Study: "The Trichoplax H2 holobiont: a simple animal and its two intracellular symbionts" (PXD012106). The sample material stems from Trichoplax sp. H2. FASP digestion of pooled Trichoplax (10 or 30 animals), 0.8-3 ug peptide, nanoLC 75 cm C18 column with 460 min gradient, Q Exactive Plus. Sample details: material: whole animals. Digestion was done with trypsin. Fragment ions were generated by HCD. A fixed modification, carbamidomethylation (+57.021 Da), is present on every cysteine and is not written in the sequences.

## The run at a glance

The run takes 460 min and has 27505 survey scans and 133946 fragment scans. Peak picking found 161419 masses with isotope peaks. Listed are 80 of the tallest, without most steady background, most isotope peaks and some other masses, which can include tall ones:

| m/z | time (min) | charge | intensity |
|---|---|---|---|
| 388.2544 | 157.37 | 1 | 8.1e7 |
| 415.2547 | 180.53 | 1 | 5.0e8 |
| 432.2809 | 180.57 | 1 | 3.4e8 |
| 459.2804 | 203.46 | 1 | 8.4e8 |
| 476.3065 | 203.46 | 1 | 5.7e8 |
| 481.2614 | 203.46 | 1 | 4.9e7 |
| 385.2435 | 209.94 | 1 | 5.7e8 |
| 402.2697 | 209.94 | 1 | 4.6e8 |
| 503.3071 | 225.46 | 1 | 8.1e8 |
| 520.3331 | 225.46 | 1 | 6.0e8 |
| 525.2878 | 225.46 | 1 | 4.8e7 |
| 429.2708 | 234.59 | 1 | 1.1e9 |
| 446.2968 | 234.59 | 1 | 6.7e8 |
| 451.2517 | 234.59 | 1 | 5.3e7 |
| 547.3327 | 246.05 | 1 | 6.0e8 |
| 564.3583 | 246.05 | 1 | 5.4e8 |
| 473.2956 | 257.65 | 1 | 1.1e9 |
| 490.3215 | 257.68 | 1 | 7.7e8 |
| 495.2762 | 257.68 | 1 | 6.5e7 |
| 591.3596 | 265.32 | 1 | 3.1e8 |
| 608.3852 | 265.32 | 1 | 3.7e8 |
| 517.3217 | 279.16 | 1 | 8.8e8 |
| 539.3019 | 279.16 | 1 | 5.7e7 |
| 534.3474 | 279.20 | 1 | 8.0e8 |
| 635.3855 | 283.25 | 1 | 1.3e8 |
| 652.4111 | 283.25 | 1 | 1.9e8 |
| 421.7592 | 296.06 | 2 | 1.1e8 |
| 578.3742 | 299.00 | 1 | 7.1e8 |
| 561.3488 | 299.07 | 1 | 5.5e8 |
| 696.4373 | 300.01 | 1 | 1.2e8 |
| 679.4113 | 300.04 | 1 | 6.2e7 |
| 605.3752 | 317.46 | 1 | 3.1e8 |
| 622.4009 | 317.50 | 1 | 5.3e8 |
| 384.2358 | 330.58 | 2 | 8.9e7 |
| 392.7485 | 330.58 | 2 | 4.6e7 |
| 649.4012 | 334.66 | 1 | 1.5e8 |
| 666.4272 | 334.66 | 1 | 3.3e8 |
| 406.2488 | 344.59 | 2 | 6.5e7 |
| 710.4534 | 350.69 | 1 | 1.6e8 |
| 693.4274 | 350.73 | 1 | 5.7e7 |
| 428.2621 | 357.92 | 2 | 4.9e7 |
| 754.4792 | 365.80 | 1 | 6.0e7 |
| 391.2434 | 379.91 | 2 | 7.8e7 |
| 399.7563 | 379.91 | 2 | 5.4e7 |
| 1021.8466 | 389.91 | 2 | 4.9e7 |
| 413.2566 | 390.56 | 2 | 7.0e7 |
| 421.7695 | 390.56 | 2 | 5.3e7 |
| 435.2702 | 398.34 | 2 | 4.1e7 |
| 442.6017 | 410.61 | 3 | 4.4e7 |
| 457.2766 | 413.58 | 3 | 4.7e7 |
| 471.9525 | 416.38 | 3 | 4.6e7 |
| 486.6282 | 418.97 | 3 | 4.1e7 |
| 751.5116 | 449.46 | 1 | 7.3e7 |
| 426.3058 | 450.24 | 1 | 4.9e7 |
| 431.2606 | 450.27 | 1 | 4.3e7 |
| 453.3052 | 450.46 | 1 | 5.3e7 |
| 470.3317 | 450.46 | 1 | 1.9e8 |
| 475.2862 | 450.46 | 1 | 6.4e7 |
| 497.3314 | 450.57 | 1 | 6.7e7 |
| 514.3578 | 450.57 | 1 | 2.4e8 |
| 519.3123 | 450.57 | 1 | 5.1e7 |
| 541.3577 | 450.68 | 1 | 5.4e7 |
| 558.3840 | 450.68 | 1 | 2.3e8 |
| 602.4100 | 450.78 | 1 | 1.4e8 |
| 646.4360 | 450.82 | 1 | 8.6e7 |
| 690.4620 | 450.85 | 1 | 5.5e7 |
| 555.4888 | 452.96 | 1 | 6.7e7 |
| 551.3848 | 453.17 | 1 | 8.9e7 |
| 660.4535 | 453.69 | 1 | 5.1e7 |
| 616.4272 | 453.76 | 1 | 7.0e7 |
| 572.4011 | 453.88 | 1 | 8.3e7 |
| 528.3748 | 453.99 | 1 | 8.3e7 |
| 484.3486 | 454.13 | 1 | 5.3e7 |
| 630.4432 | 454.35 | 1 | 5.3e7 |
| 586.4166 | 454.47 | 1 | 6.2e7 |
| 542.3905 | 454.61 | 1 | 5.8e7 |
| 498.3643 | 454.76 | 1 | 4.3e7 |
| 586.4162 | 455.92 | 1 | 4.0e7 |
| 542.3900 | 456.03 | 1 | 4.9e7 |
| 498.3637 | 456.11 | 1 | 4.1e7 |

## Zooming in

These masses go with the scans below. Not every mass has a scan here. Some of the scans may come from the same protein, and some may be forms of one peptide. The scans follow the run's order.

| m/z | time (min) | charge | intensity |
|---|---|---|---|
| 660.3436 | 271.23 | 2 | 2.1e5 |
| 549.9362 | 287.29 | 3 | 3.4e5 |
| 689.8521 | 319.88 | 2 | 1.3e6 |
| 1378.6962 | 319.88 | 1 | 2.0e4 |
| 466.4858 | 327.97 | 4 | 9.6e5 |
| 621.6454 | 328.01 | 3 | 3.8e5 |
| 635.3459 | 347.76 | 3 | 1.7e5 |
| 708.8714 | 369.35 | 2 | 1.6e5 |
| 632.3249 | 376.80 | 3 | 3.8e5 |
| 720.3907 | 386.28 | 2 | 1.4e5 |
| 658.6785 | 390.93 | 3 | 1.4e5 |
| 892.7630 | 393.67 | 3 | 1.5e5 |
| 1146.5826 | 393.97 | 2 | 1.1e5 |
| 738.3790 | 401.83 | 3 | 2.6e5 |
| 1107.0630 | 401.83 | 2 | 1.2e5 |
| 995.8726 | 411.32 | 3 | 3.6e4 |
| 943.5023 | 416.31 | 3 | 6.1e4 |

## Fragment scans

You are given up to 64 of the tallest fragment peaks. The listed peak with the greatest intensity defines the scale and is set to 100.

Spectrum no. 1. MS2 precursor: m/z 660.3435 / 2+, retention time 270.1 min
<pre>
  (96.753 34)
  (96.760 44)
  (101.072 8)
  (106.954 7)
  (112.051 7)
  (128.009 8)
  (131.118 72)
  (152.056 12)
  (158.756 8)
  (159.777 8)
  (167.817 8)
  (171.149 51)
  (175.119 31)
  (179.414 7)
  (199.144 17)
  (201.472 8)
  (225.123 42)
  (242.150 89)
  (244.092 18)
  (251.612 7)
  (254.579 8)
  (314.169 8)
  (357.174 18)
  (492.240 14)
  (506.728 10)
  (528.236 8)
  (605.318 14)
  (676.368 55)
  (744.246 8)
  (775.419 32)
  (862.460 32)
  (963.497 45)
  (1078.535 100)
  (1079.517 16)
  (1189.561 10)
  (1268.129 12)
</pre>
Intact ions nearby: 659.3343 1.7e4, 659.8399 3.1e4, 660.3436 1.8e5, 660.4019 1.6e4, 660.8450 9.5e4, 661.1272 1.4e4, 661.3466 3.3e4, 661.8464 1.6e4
Annotated peaks: 175.119 = y1 +R, 492.240 = y4 +TSE, 605.318 = y5 +L, 676.368 = y6 +A, 775.419 = y7 +V, 862.460 = y8 +S, 963.497 = y9 +T, 1078.535 = y10 +D, 242.150 = b2 +LQ, 357.174 = b3 +D, 1189.561 = y11-17, 225.123 = b2-17, 528.236 = b5-17, 244.092 = QD internal, 101.072 = immonium Q
Top hit: LQDTSVALTSER
Confidence: confident, 99%
Protein: Pre-mRNA-processing factor 19 (TRIADDRAFT_64168, B3S516, Trichoplax adhaerens)

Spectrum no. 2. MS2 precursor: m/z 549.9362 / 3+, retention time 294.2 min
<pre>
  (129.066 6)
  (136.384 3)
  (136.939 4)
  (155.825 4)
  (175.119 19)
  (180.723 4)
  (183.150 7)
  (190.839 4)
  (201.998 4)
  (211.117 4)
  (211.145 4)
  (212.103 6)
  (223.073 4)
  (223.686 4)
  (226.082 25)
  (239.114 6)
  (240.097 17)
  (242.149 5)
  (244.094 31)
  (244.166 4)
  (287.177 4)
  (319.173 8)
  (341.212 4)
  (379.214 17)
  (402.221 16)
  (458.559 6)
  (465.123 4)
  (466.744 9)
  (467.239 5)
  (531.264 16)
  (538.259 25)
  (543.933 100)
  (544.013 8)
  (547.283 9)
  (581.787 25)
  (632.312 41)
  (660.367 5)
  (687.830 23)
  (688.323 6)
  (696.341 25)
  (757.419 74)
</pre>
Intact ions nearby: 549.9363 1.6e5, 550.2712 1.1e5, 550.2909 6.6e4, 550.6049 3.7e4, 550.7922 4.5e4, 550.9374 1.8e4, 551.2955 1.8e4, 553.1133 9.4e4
Annotated peaks: 175.119 = y1 +R, 287.177 = y4^2+ +EIR, 402.221 = y6^2+ +TE, 466.744 = y7^2+ +E, 531.264 = y8^2+ +E, 581.787 = y9^2+ +T, 632.312 = y10^2+ +T, 696.341 = y11^2+ +Q, 687.830 = y11-17^2+, 239.114 = b2-18, 240.097 = b2-17, 543.933 = precursor-18^3+
Top hit: QQQTTEETEEIRR
Confidence: confident, 99%
Protein: 40S ribosomal protein S8 (TRIADDRAFT_32098, B3SA16, Trichoplax adhaerens)

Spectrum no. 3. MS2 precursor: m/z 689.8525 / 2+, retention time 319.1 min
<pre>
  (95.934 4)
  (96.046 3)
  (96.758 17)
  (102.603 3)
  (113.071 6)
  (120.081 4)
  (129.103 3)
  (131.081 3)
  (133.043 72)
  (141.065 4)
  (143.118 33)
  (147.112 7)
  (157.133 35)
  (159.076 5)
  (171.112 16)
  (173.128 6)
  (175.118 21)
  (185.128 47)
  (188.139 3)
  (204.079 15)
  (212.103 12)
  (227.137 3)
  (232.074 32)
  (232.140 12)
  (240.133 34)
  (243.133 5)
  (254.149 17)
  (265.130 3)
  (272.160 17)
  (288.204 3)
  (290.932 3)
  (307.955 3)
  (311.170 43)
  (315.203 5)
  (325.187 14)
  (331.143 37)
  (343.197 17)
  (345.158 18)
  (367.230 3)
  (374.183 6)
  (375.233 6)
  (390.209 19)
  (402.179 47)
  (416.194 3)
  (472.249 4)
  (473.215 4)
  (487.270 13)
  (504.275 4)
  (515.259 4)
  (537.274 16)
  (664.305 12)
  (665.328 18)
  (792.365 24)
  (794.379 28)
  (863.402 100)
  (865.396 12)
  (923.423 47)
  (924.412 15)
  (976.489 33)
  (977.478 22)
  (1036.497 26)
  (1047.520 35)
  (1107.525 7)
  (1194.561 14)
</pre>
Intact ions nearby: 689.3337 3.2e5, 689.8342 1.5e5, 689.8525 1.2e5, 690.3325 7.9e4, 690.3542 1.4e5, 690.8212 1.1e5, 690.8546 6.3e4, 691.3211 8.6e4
Annotated peaks: 175.118 = y1 +R, 232.140 = y2 +G, 390.209 = y4 +GT, 537.274 = y5 +F, 665.328 = y6 +Q, 794.379 = y7 +E, 923.423 = y8 +E, 1036.497 = y9 +L, 1107.525 = y10 +A, 1194.561 = y11 +S, 185.128 = b2 +IA, 272.160 = b3 +S, 343.197 = b4 +A, 254.149 = b3-18, 325.187 = b4-18, 157.133 = a2, 315.203 = a4, 120.081 = immonium F
Top hit: IASALEEQFGTGR
Confidence: confident, 99%
Protein: 40S ribosomal protein S8 (TRIADDRAFT_32098, B3SA16, Trichoplax adhaerens)
Probable co-eluting peptide: GLCAIAQCESLR, 2+, precursor 689.33. Ions: 171.112 = b2, 288.204 = y2, 331.143 = b3, 375.233 = y3, 402.179 = b4, 504.275 = y4, 664.305 = y5, 792.365 = y6, 863.402 = y7, 976.489 = y8, 1047.520 = y9

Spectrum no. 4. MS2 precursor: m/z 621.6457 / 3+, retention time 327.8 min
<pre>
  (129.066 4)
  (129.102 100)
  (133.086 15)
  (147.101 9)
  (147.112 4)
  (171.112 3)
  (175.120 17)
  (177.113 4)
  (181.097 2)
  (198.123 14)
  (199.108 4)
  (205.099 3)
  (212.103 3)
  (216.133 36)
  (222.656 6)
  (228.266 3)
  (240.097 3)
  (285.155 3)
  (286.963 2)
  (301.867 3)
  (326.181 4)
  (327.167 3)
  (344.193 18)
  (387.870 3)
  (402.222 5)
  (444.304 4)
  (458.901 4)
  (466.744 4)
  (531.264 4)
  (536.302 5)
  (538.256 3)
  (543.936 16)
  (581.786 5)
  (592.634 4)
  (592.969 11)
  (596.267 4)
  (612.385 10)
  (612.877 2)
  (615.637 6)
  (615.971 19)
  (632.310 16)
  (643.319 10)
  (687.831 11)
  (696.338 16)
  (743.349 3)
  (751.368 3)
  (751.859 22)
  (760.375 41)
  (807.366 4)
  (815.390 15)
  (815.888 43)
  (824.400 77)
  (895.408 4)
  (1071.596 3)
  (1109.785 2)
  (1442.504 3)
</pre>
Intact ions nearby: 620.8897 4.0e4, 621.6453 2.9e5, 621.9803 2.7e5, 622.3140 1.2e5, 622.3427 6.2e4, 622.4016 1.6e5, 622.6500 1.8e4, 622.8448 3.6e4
Relative to scan 2, the neutral mass is about 215.13 Da heavier. Shared peaks include scan 2's y1, y6^2+, y7^2+, y8^2+, y9^2+, y10^2+ and y11^2+.
Annotated peaks: 175.120 = y1 +R, 444.304 = y3 +IR, 222.656 = y3^2+, 402.222 = y6^2+ +TEE, 466.744 = y7^2+ +E, 531.264 = y8^2+ +E, 581.786 = y9^2+ +T, 632.310 = y10^2+ +T, 696.338 = y11^2+ +Q, 760.375 = y12^2+ +Q, 824.400 = y13^2+ +Q, 592.634 = y14^3+ +K, 216.133 = b2 +SK, 344.193 = b3 +Q, 687.831 = y11-17^2+, 751.368 = y12-18^2+, 751.859 = y12-17^2+, 815.390 = y13-18^2+, 815.888 = y13-17^2+, 198.123 = b2-18, 199.108 = b2-17, 326.181 = b3-18, 327.167 = b3-17, 615.637 = precursor-18^3+, 615.971 = precursor-17^3+
Top hit: SKQQQTTEETEEIRR
Confidence: confident, 99%
Protein: 40S ribosomal protein S8 (TRIADDRAFT_32098, B3SA16, Trichoplax adhaerens)

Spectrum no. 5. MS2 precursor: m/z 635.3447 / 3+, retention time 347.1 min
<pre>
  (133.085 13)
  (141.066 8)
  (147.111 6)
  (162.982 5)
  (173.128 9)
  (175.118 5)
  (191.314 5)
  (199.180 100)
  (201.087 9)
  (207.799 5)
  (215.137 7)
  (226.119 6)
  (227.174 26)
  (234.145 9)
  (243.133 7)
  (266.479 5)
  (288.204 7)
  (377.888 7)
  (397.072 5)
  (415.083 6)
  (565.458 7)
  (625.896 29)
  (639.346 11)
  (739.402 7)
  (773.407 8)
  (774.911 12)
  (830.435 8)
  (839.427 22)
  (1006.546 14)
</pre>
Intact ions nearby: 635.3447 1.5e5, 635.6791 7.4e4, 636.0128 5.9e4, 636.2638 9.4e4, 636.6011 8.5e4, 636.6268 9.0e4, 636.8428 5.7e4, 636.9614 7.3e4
Annotated peaks: 147.111 = y1 +K, 234.145 = y2 +S, 1006.546 = y9, 639.346 = y12^2+ +GTI, 739.402 = y14^2+ +AE, 774.911 = y15^2+ +A, 839.427 = y16^2+ +E, 227.174 = b2 +II, 830.435 = y16-18^2+, 199.180 = a2, 201.087 = EA internal, 215.137 = TI internal, 243.133 = IE internal
Top hit: IIEAAEGTISIDKTDISK
Confidence: fairly confident, 90%
Protein: Multidrug resistance-associated protein 1 (TRIADDRAFT_50946, B3S9B6, Trichoplax adhaerens)

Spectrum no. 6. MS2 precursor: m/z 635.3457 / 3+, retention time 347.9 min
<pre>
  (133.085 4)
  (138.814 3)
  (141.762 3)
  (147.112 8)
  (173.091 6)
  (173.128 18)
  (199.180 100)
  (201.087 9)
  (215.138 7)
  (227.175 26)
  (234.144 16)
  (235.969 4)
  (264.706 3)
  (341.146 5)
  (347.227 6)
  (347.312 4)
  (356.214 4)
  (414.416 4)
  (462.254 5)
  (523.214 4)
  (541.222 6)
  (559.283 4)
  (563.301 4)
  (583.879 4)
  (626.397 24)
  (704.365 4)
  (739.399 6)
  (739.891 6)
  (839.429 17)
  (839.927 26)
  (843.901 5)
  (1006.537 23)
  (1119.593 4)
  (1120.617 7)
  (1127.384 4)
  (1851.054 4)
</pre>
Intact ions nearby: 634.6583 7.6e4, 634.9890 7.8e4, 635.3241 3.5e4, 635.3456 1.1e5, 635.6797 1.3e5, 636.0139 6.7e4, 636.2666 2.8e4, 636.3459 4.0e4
Same precursor as scan 5. Shared peaks include that scan's b2, y1, y2, y9 and y16^2+.
Annotated peaks: 147.112 = y1 +K, 234.144 = y2 +S, 347.227 = y3 +I, 462.254 = y4 +D, 563.301 = y5 +T, 1006.537 = y9, 839.429 = y16^2+, 227.175 = b2 +II, 356.214 = b3 +E, 199.180 = a2, 173.091 = EA-28 internal, 201.087 = EA internal, 215.138 = TI internal, 839.927 = y16^2+ 13C
Top hit: IIEAAEGTISIDKTDISK
Confidence: confident, 99%
Protein: Multidrug resistance-associated protein 1 (TRIADDRAFT_50946, B3S9B6, Trichoplax adhaerens)

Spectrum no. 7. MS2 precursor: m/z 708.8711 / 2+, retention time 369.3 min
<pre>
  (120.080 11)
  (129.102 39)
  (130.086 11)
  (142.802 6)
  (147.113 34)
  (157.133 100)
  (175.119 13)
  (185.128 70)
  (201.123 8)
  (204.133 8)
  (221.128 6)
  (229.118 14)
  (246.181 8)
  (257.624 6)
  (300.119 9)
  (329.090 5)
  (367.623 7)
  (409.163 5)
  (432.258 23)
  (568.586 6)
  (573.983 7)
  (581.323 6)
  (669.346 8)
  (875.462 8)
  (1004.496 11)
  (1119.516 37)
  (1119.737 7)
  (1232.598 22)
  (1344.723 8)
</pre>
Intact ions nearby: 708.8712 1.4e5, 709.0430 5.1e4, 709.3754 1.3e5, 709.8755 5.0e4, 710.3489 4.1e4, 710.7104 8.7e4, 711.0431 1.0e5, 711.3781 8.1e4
Annotated peaks: 147.113 = y1 +K, 246.181 = y2 +V, 432.258 = y3 +W, 875.462 = y7, 1004.496 = y8 +E, 1119.516 = y9 +D, 1232.598 = y10 +L, 185.128 = b2 +AL, 129.102 = y1-18, 130.086 = y1-17, 157.133 = a2, 201.123 = LD-28 internal, 229.118 = LD internal
Top hit: ALLDESNELWVK
Confidence: confident, 99%
Protein: Syntaxin-binding protein 1 (TRIADDRAFT_20443, B3RPC7, Trichoplax adhaerens)

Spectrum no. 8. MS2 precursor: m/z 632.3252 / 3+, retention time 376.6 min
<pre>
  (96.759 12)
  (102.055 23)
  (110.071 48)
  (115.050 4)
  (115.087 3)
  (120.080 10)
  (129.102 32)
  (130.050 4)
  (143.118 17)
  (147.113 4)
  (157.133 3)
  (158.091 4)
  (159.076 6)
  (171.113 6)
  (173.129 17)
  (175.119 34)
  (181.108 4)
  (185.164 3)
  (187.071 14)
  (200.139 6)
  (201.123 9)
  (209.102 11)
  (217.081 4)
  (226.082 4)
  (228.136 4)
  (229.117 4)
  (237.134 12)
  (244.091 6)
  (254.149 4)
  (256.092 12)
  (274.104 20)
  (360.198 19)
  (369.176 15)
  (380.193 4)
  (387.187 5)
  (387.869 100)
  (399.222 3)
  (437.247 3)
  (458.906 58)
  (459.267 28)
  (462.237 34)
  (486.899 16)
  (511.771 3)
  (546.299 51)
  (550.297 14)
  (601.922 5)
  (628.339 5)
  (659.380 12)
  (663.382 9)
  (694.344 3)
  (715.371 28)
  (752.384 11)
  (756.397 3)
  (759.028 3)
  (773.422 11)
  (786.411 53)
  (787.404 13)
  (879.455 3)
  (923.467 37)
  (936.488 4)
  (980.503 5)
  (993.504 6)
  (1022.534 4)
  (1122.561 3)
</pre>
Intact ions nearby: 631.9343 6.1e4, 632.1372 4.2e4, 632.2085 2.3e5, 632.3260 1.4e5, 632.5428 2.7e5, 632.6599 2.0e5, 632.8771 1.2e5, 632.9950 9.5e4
Annotated peaks: 175.119 = y1 +R, 360.198 = y3 +GQ, 459.267 = y4 +V, 546.299 = y5 +S, 659.380 = y6 +L, 773.422 = y7 +N, 171.113 = b2 +GL, 550.297 = b5 +LHE, 663.382 = b6 +I, 879.455 = b8 +SE, 936.488 = b9 +G, 993.504 = b10 +G, 158.091 = y1-17, 756.397 = y7-17, 143.118 = a2, 226.082 = EGG-18 internal, 244.091 = EGG internal, 256.092 = SEG-18 internal, 274.104 = SEG internal, 380.193 = LHE internal, 387.187 = ISEG internal, 102.055 = immonium E, 110.071 = immonium H
Top hit: GLLHEISEGGENLSVGQR
Confidence: confident, 99%
Protein: Multidrug resistance-associated protein 1 (TRIADDRAFT_50946, B3S9B6, Trichoplax adhaerens)

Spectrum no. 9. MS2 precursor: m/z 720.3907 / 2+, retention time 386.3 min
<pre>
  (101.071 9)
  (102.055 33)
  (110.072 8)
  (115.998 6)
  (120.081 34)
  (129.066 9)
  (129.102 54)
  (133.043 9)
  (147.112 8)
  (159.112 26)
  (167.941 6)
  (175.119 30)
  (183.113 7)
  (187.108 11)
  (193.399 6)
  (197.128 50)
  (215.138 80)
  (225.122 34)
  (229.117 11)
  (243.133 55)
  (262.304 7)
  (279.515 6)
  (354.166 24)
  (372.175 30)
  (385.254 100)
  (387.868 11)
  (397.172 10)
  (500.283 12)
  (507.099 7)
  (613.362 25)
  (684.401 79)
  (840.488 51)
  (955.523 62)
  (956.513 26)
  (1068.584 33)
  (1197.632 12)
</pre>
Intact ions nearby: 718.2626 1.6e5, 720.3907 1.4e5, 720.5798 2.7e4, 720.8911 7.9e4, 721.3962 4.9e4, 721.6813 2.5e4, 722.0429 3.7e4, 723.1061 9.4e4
Annotated peaks: 175.119 = y1 +R, 385.254 = y3 +PL, 500.283 = y4 +D, 613.362 = y5 +L, 684.401 = y6 +A, 840.488 = y8 +GV, 955.523 = y9 +D, 1068.584 = y10 +I, 1197.632 = y11 +E, 243.133 = b2 +EL, 372.175 = b3 +E, 225.122 = b2-18, 354.166 = b3-18, 102.055 = a1, 215.138 = a2, 229.117 = ID internal
Top hit: ELEIDGVALDPLR
Confidence: confident, 99%
Protein: Ceramide transfer protein (TRIADDRAFT_22163, B3RS51, Trichoplax adhaerens)

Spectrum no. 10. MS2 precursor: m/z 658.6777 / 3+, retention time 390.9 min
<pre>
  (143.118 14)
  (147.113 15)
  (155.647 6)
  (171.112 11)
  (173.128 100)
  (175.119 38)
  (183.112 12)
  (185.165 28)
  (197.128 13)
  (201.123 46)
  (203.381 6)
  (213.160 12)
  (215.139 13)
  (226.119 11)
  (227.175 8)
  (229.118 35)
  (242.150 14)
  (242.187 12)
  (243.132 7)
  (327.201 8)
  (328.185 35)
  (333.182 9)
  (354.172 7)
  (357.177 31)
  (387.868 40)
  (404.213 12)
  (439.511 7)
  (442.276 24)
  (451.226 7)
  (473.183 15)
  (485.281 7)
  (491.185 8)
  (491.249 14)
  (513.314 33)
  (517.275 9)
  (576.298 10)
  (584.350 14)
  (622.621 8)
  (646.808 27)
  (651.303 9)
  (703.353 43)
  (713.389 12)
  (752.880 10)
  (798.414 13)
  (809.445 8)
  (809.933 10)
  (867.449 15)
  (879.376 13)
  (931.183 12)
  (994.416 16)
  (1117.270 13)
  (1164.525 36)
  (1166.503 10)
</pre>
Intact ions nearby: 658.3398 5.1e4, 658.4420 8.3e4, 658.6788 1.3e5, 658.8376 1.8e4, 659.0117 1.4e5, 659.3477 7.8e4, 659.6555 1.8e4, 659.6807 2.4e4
Annotated peaks: 147.113 = y1 +K, 333.182 = y3 +GE, 404.213 = y4 +A, 491.249 = y5 +S, 879.376 = y8 +CDI, 994.416 = y9 +D, 1164.525 = y11 +GI, 646.808 = y12^2+ +K, 703.353 = y13^2+ +L, 752.880 = y14^2+ +V, 809.445 = y15^2+ +L, 242.150 = b3 +AGL, 357.177 = b4 +D, 328.185 = DLV internal
Top hit: AGLDLVLKGIDCDISAGEK
Confidence: confident, 99%
Protein: Multidrug resistance-associated protein 1 (TRIADDRAFT_50946, B3S9B6, Trichoplax adhaerens)

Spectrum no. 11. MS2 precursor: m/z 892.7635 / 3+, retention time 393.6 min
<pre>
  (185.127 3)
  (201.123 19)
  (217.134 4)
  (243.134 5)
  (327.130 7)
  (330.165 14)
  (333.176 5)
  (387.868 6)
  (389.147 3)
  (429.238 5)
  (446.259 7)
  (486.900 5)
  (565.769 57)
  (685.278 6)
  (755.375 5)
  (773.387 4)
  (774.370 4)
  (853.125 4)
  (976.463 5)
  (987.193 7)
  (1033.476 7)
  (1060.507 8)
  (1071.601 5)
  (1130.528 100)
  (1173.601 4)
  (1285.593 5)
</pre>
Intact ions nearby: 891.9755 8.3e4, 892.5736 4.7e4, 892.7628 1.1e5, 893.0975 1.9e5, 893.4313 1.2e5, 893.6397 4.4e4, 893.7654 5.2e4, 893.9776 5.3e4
Annotated peaks: 333.176 = y3 +GEK, 446.259 = y4 +I, 976.463 = y9, 1033.476 = y10 +G, 1130.528 = y11 +P, 565.769 = y11^2+, 201.123 = b2 +SI, 330.165 = b3 +E, 429.238 = b4 +V, 773.387 = b7 +CAL, 1060.507 = b10 +TAD, 1173.601 = b11 +L, 755.375 = b7-18, 185.127 = AL internal, 243.134 = IE internal, 327.130 = PGGD internal, 389.147 = EVC internal
Top hit: SIEVCALTADLEMLPGGDQTEIGEK
Confidence: fairly confident, 90%
Protein: Multidrug resistance-associated protein 1 (TRIADDRAFT_50946, B3S9B6, Trichoplax adhaerens)

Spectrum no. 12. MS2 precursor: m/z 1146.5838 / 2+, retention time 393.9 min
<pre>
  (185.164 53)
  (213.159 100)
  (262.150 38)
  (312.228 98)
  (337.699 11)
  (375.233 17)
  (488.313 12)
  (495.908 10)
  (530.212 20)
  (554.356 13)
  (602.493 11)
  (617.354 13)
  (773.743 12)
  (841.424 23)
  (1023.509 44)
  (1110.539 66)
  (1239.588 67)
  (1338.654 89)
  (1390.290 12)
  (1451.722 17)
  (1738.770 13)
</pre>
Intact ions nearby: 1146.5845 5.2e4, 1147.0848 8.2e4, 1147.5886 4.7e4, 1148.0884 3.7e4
Annotated peaks: 262.150 = y2 +SR, 375.233 = y3 +L, 488.313 = y4 +L, 617.354 = y5 +E, 1023.509 = y9, 1110.539 = y10 +S, 1239.588 = y11 +E, 1338.654 = y12 +V, 1451.722 = y13 +I, 213.159 = b2 +IV, 312.228 = b3 +V, 554.356 = b5 +LE, 841.424 = b8 +DGD, 185.164 = a2
Top hit: IVVLEDGDIVESGSFDELLSR
Confidence: confident, 99%
Protein: Multidrug resistance-associated protein 1 (TRIADDRAFT_50946, B3S9B6, Trichoplax adhaerens)

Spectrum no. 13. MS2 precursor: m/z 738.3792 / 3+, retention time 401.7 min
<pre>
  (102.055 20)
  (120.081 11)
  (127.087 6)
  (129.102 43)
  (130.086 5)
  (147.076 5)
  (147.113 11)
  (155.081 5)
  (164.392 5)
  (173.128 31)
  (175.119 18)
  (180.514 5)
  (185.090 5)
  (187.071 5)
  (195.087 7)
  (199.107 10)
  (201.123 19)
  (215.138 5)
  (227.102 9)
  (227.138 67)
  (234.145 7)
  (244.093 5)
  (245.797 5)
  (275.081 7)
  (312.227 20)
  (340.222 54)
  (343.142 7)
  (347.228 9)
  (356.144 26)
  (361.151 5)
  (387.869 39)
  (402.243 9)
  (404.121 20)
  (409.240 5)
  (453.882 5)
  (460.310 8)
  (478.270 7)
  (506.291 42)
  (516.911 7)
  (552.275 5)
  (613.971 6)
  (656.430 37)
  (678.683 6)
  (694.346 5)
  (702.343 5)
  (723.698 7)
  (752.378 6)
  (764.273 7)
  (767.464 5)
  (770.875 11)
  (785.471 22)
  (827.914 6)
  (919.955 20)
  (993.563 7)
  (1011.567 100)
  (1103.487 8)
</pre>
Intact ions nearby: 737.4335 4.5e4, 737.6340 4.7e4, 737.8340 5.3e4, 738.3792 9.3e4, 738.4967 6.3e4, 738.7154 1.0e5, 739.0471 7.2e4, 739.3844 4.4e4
Annotated peaks: 147.113 = y1 +K, 347.228 = y3 +SL, 460.310 = y4 +L, 656.430 = y6 +PV, 785.471 = y7 +E, 1011.567 = y9 +PE, 506.291 = y9^2+, 227.138 = b2 +[Acetyl]-AL, 340.222 = b3 +I, 1103.487 = b9, 129.102 = y1-18, 130.086 = y1-17, 767.464 = y7-18, 993.563 = y9-18, 312.227 = a3, 173.128 = SI-28 internal, 199.107 = PE-28 internal, 201.123 = SI internal, 227.102 = PE internal, 244.093 = NE internal, 275.081 = CN internal, 343.142 = ICS-18 internal, 356.144 = PEE internal, 361.151 = ICS internal, 404.121 = CNE internal, 102.055 = immonium E
Top hit: [Acetyl]-ALICSICNEVPEEPVLSLK
Confidence: confident, 99%
Protein: Pre-mRNA-processing factor 19 (TRIADDRAFT_64168, B3S516, Trichoplax adhaerens)

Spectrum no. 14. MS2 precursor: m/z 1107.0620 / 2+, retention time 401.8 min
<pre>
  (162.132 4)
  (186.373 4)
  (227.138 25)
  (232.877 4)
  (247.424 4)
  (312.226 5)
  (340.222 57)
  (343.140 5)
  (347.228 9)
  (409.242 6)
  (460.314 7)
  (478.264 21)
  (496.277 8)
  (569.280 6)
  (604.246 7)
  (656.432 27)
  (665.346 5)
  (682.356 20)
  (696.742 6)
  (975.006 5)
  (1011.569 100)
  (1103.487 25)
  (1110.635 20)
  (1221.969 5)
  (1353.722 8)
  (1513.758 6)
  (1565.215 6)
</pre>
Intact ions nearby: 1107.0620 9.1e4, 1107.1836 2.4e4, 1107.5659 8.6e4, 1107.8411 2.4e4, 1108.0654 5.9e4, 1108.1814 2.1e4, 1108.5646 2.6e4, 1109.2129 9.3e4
Same neutral mass as scan 13, at another charge and at about the same time. Shared peaks include that scan's b2, b3, b9, y3, y4, y6 and y9.
Annotated peaks: 347.228 = y3 +SLK, 460.314 = y4 +L, 656.432 = y6 +PV, 1011.569 = y9 +PEE, 1110.635 = y10 +V, 1353.722 = y12 +NE, 1513.758 = y13 +C, 227.138 = b2 +[Acetyl]-AL, 340.222 = b3 +I, 1103.487 = b9, 569.280 = b5-18, 682.356 = b6-18, 312.226 = a3, 665.346 = PEEPVL internal
Top hit: [Acetyl]-ALICSICNEVPEEPVLSLK
Confidence: confident, 99%
Protein: Pre-mRNA-processing factor 19 (TRIADDRAFT_64168, B3S516, Trichoplax adhaerens)

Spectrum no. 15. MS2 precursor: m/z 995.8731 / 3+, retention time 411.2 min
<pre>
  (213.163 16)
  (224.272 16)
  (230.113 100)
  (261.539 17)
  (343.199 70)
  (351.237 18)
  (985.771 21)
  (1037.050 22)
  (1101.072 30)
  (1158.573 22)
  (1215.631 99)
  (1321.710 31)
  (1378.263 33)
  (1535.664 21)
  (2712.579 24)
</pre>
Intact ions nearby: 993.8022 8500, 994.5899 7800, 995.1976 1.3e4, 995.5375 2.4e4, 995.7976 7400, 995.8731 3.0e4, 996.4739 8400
Annotated peaks: 1101.072 = y20^2+, 1158.573 = y21^2+ +D, 230.113 = b2 +TQ, 343.199 = b3 +I
Top hit: TQILVLDEATAAVDLETDDLIQATIRR selected as M+2
Confidence: tentative, 60%
Protein: Multidrug resistance-associated protein 1 (TRIADDRAFT_50946, B3S9B6, Trichoplax adhaerens), if the peptide is right

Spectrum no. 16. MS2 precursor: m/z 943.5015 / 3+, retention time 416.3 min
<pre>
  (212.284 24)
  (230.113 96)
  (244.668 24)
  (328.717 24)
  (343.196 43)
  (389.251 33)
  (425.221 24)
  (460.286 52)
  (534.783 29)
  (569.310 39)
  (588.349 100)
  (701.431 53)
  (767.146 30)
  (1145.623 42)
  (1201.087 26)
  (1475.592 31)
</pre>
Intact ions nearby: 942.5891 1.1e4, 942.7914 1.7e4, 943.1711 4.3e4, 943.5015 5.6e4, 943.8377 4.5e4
Annotated peaks: 389.251 = y3 +TIR, 460.286 = y4 +A, 588.349 = y5 +Q, 701.431 = y6 +I, 1145.623 = y10, 230.113 = b2 +TQ, 343.196 = b3 +I
Top hit: TQILVLDEATAAVDLETDDLIQATIR selected as M+1
Confidence: fairly confident, 90%
Protein: Multidrug resistance-associated protein 1 (TRIADDRAFT_50946, B3S9B6, Trichoplax adhaerens)

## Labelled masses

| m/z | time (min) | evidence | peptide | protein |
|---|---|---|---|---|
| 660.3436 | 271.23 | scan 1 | LQDTSVALTSER | Pre-mRNA-processing factor 19 (B3S516) |
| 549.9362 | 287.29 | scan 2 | QQQTTEETEEIRR | 40S ribosomal protein S8 (B3SA16) |
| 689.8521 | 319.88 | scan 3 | IASALEEQFGTGR | 40S ribosomal protein S8 (B3SA16) |
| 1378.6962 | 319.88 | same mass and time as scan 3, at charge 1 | IASALEEQFGTGR | 40S ribosomal protein S8 (B3SA16) |
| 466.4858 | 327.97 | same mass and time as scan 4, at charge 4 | SKQQQTTEETEEIRR | 40S ribosomal protein S8 (B3SA16) |
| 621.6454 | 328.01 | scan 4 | SKQQQTTEETEEIRR | 40S ribosomal protein S8 (B3SA16) |
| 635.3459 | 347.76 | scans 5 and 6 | IIEAAEGTISIDKTDISK | Multidrug resistance-associated protein 1 (B3S9B6) |
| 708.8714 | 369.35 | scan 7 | ALLDESNELWVK | Syntaxin-binding protein 1 (B3RPC7) |
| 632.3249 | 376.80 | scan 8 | GLLHEISEGGENLSVGQR | Multidrug resistance-associated protein 1 (B3S9B6) |
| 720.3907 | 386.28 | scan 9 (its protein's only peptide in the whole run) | ELEIDGVALDPLR | Ceramide transfer protein (B3RS51) (rests on one peptide) |
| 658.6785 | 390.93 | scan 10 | AGLDLVLKGIDCDISAGEK | Multidrug resistance-associated protein 1 (B3S9B6) |
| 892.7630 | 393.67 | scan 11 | SIEVCALTADLEMLPGGDQTEIGEK | Multidrug resistance-associated protein 1 (B3S9B6) |
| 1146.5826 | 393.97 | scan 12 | IVVLEDGDIVESGSFDELLSR | Multidrug resistance-associated protein 1 (B3S9B6) |
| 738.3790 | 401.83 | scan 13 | [Acetyl]-ALICSICNEVPEEPVLSLK | Pre-mRNA-processing factor 19 (B3S516) |
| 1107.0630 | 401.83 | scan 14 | [Acetyl]-ALICSICNEVPEEPVLSLK | Pre-mRNA-processing factor 19 (B3S516) |
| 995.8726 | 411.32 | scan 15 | TQILVLDEATAAVDLETDDLIQATIRR selected as M+2 (uncertain) | Multidrug resistance-associated protein 1 (B3S9B6), if the peptide is right |
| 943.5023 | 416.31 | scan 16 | TQILVLDEATAAVDLETDDLIQATIR selected as M+1 | Multidrug resistance-associated protein 1 (B3S9B6) |

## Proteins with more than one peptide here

- Scans 1, 13 and 14: 2 peptides of Pre-mRNA-processing factor 19 (TRIADDRAFT_64168, B3S516, Trichoplax adhaerens). These scans cover residues 2-20 and 172-183 of its 499 residues.
- Scans 2, 3 and 4: 3 peptides of 40S ribosomal protein S8 (TRIADDRAFT_32098, B3SA16, Trichoplax adhaerens). These scans cover residues 129-143 and 160-172 of its 210 residues.
- Scans 5, 6, 8, 10, 11, 12 and 16: 6 peptides of Multidrug resistance-associated protein 1 (TRIADDRAFT_50946, B3S9B6, Trichoplax adhaerens). These scans cover residues 509-533, 607-627, 1096-1114, 1135-1152, 1210-1227 and 1240-1265 of its 1326 residues. Scan 15 may belong here too.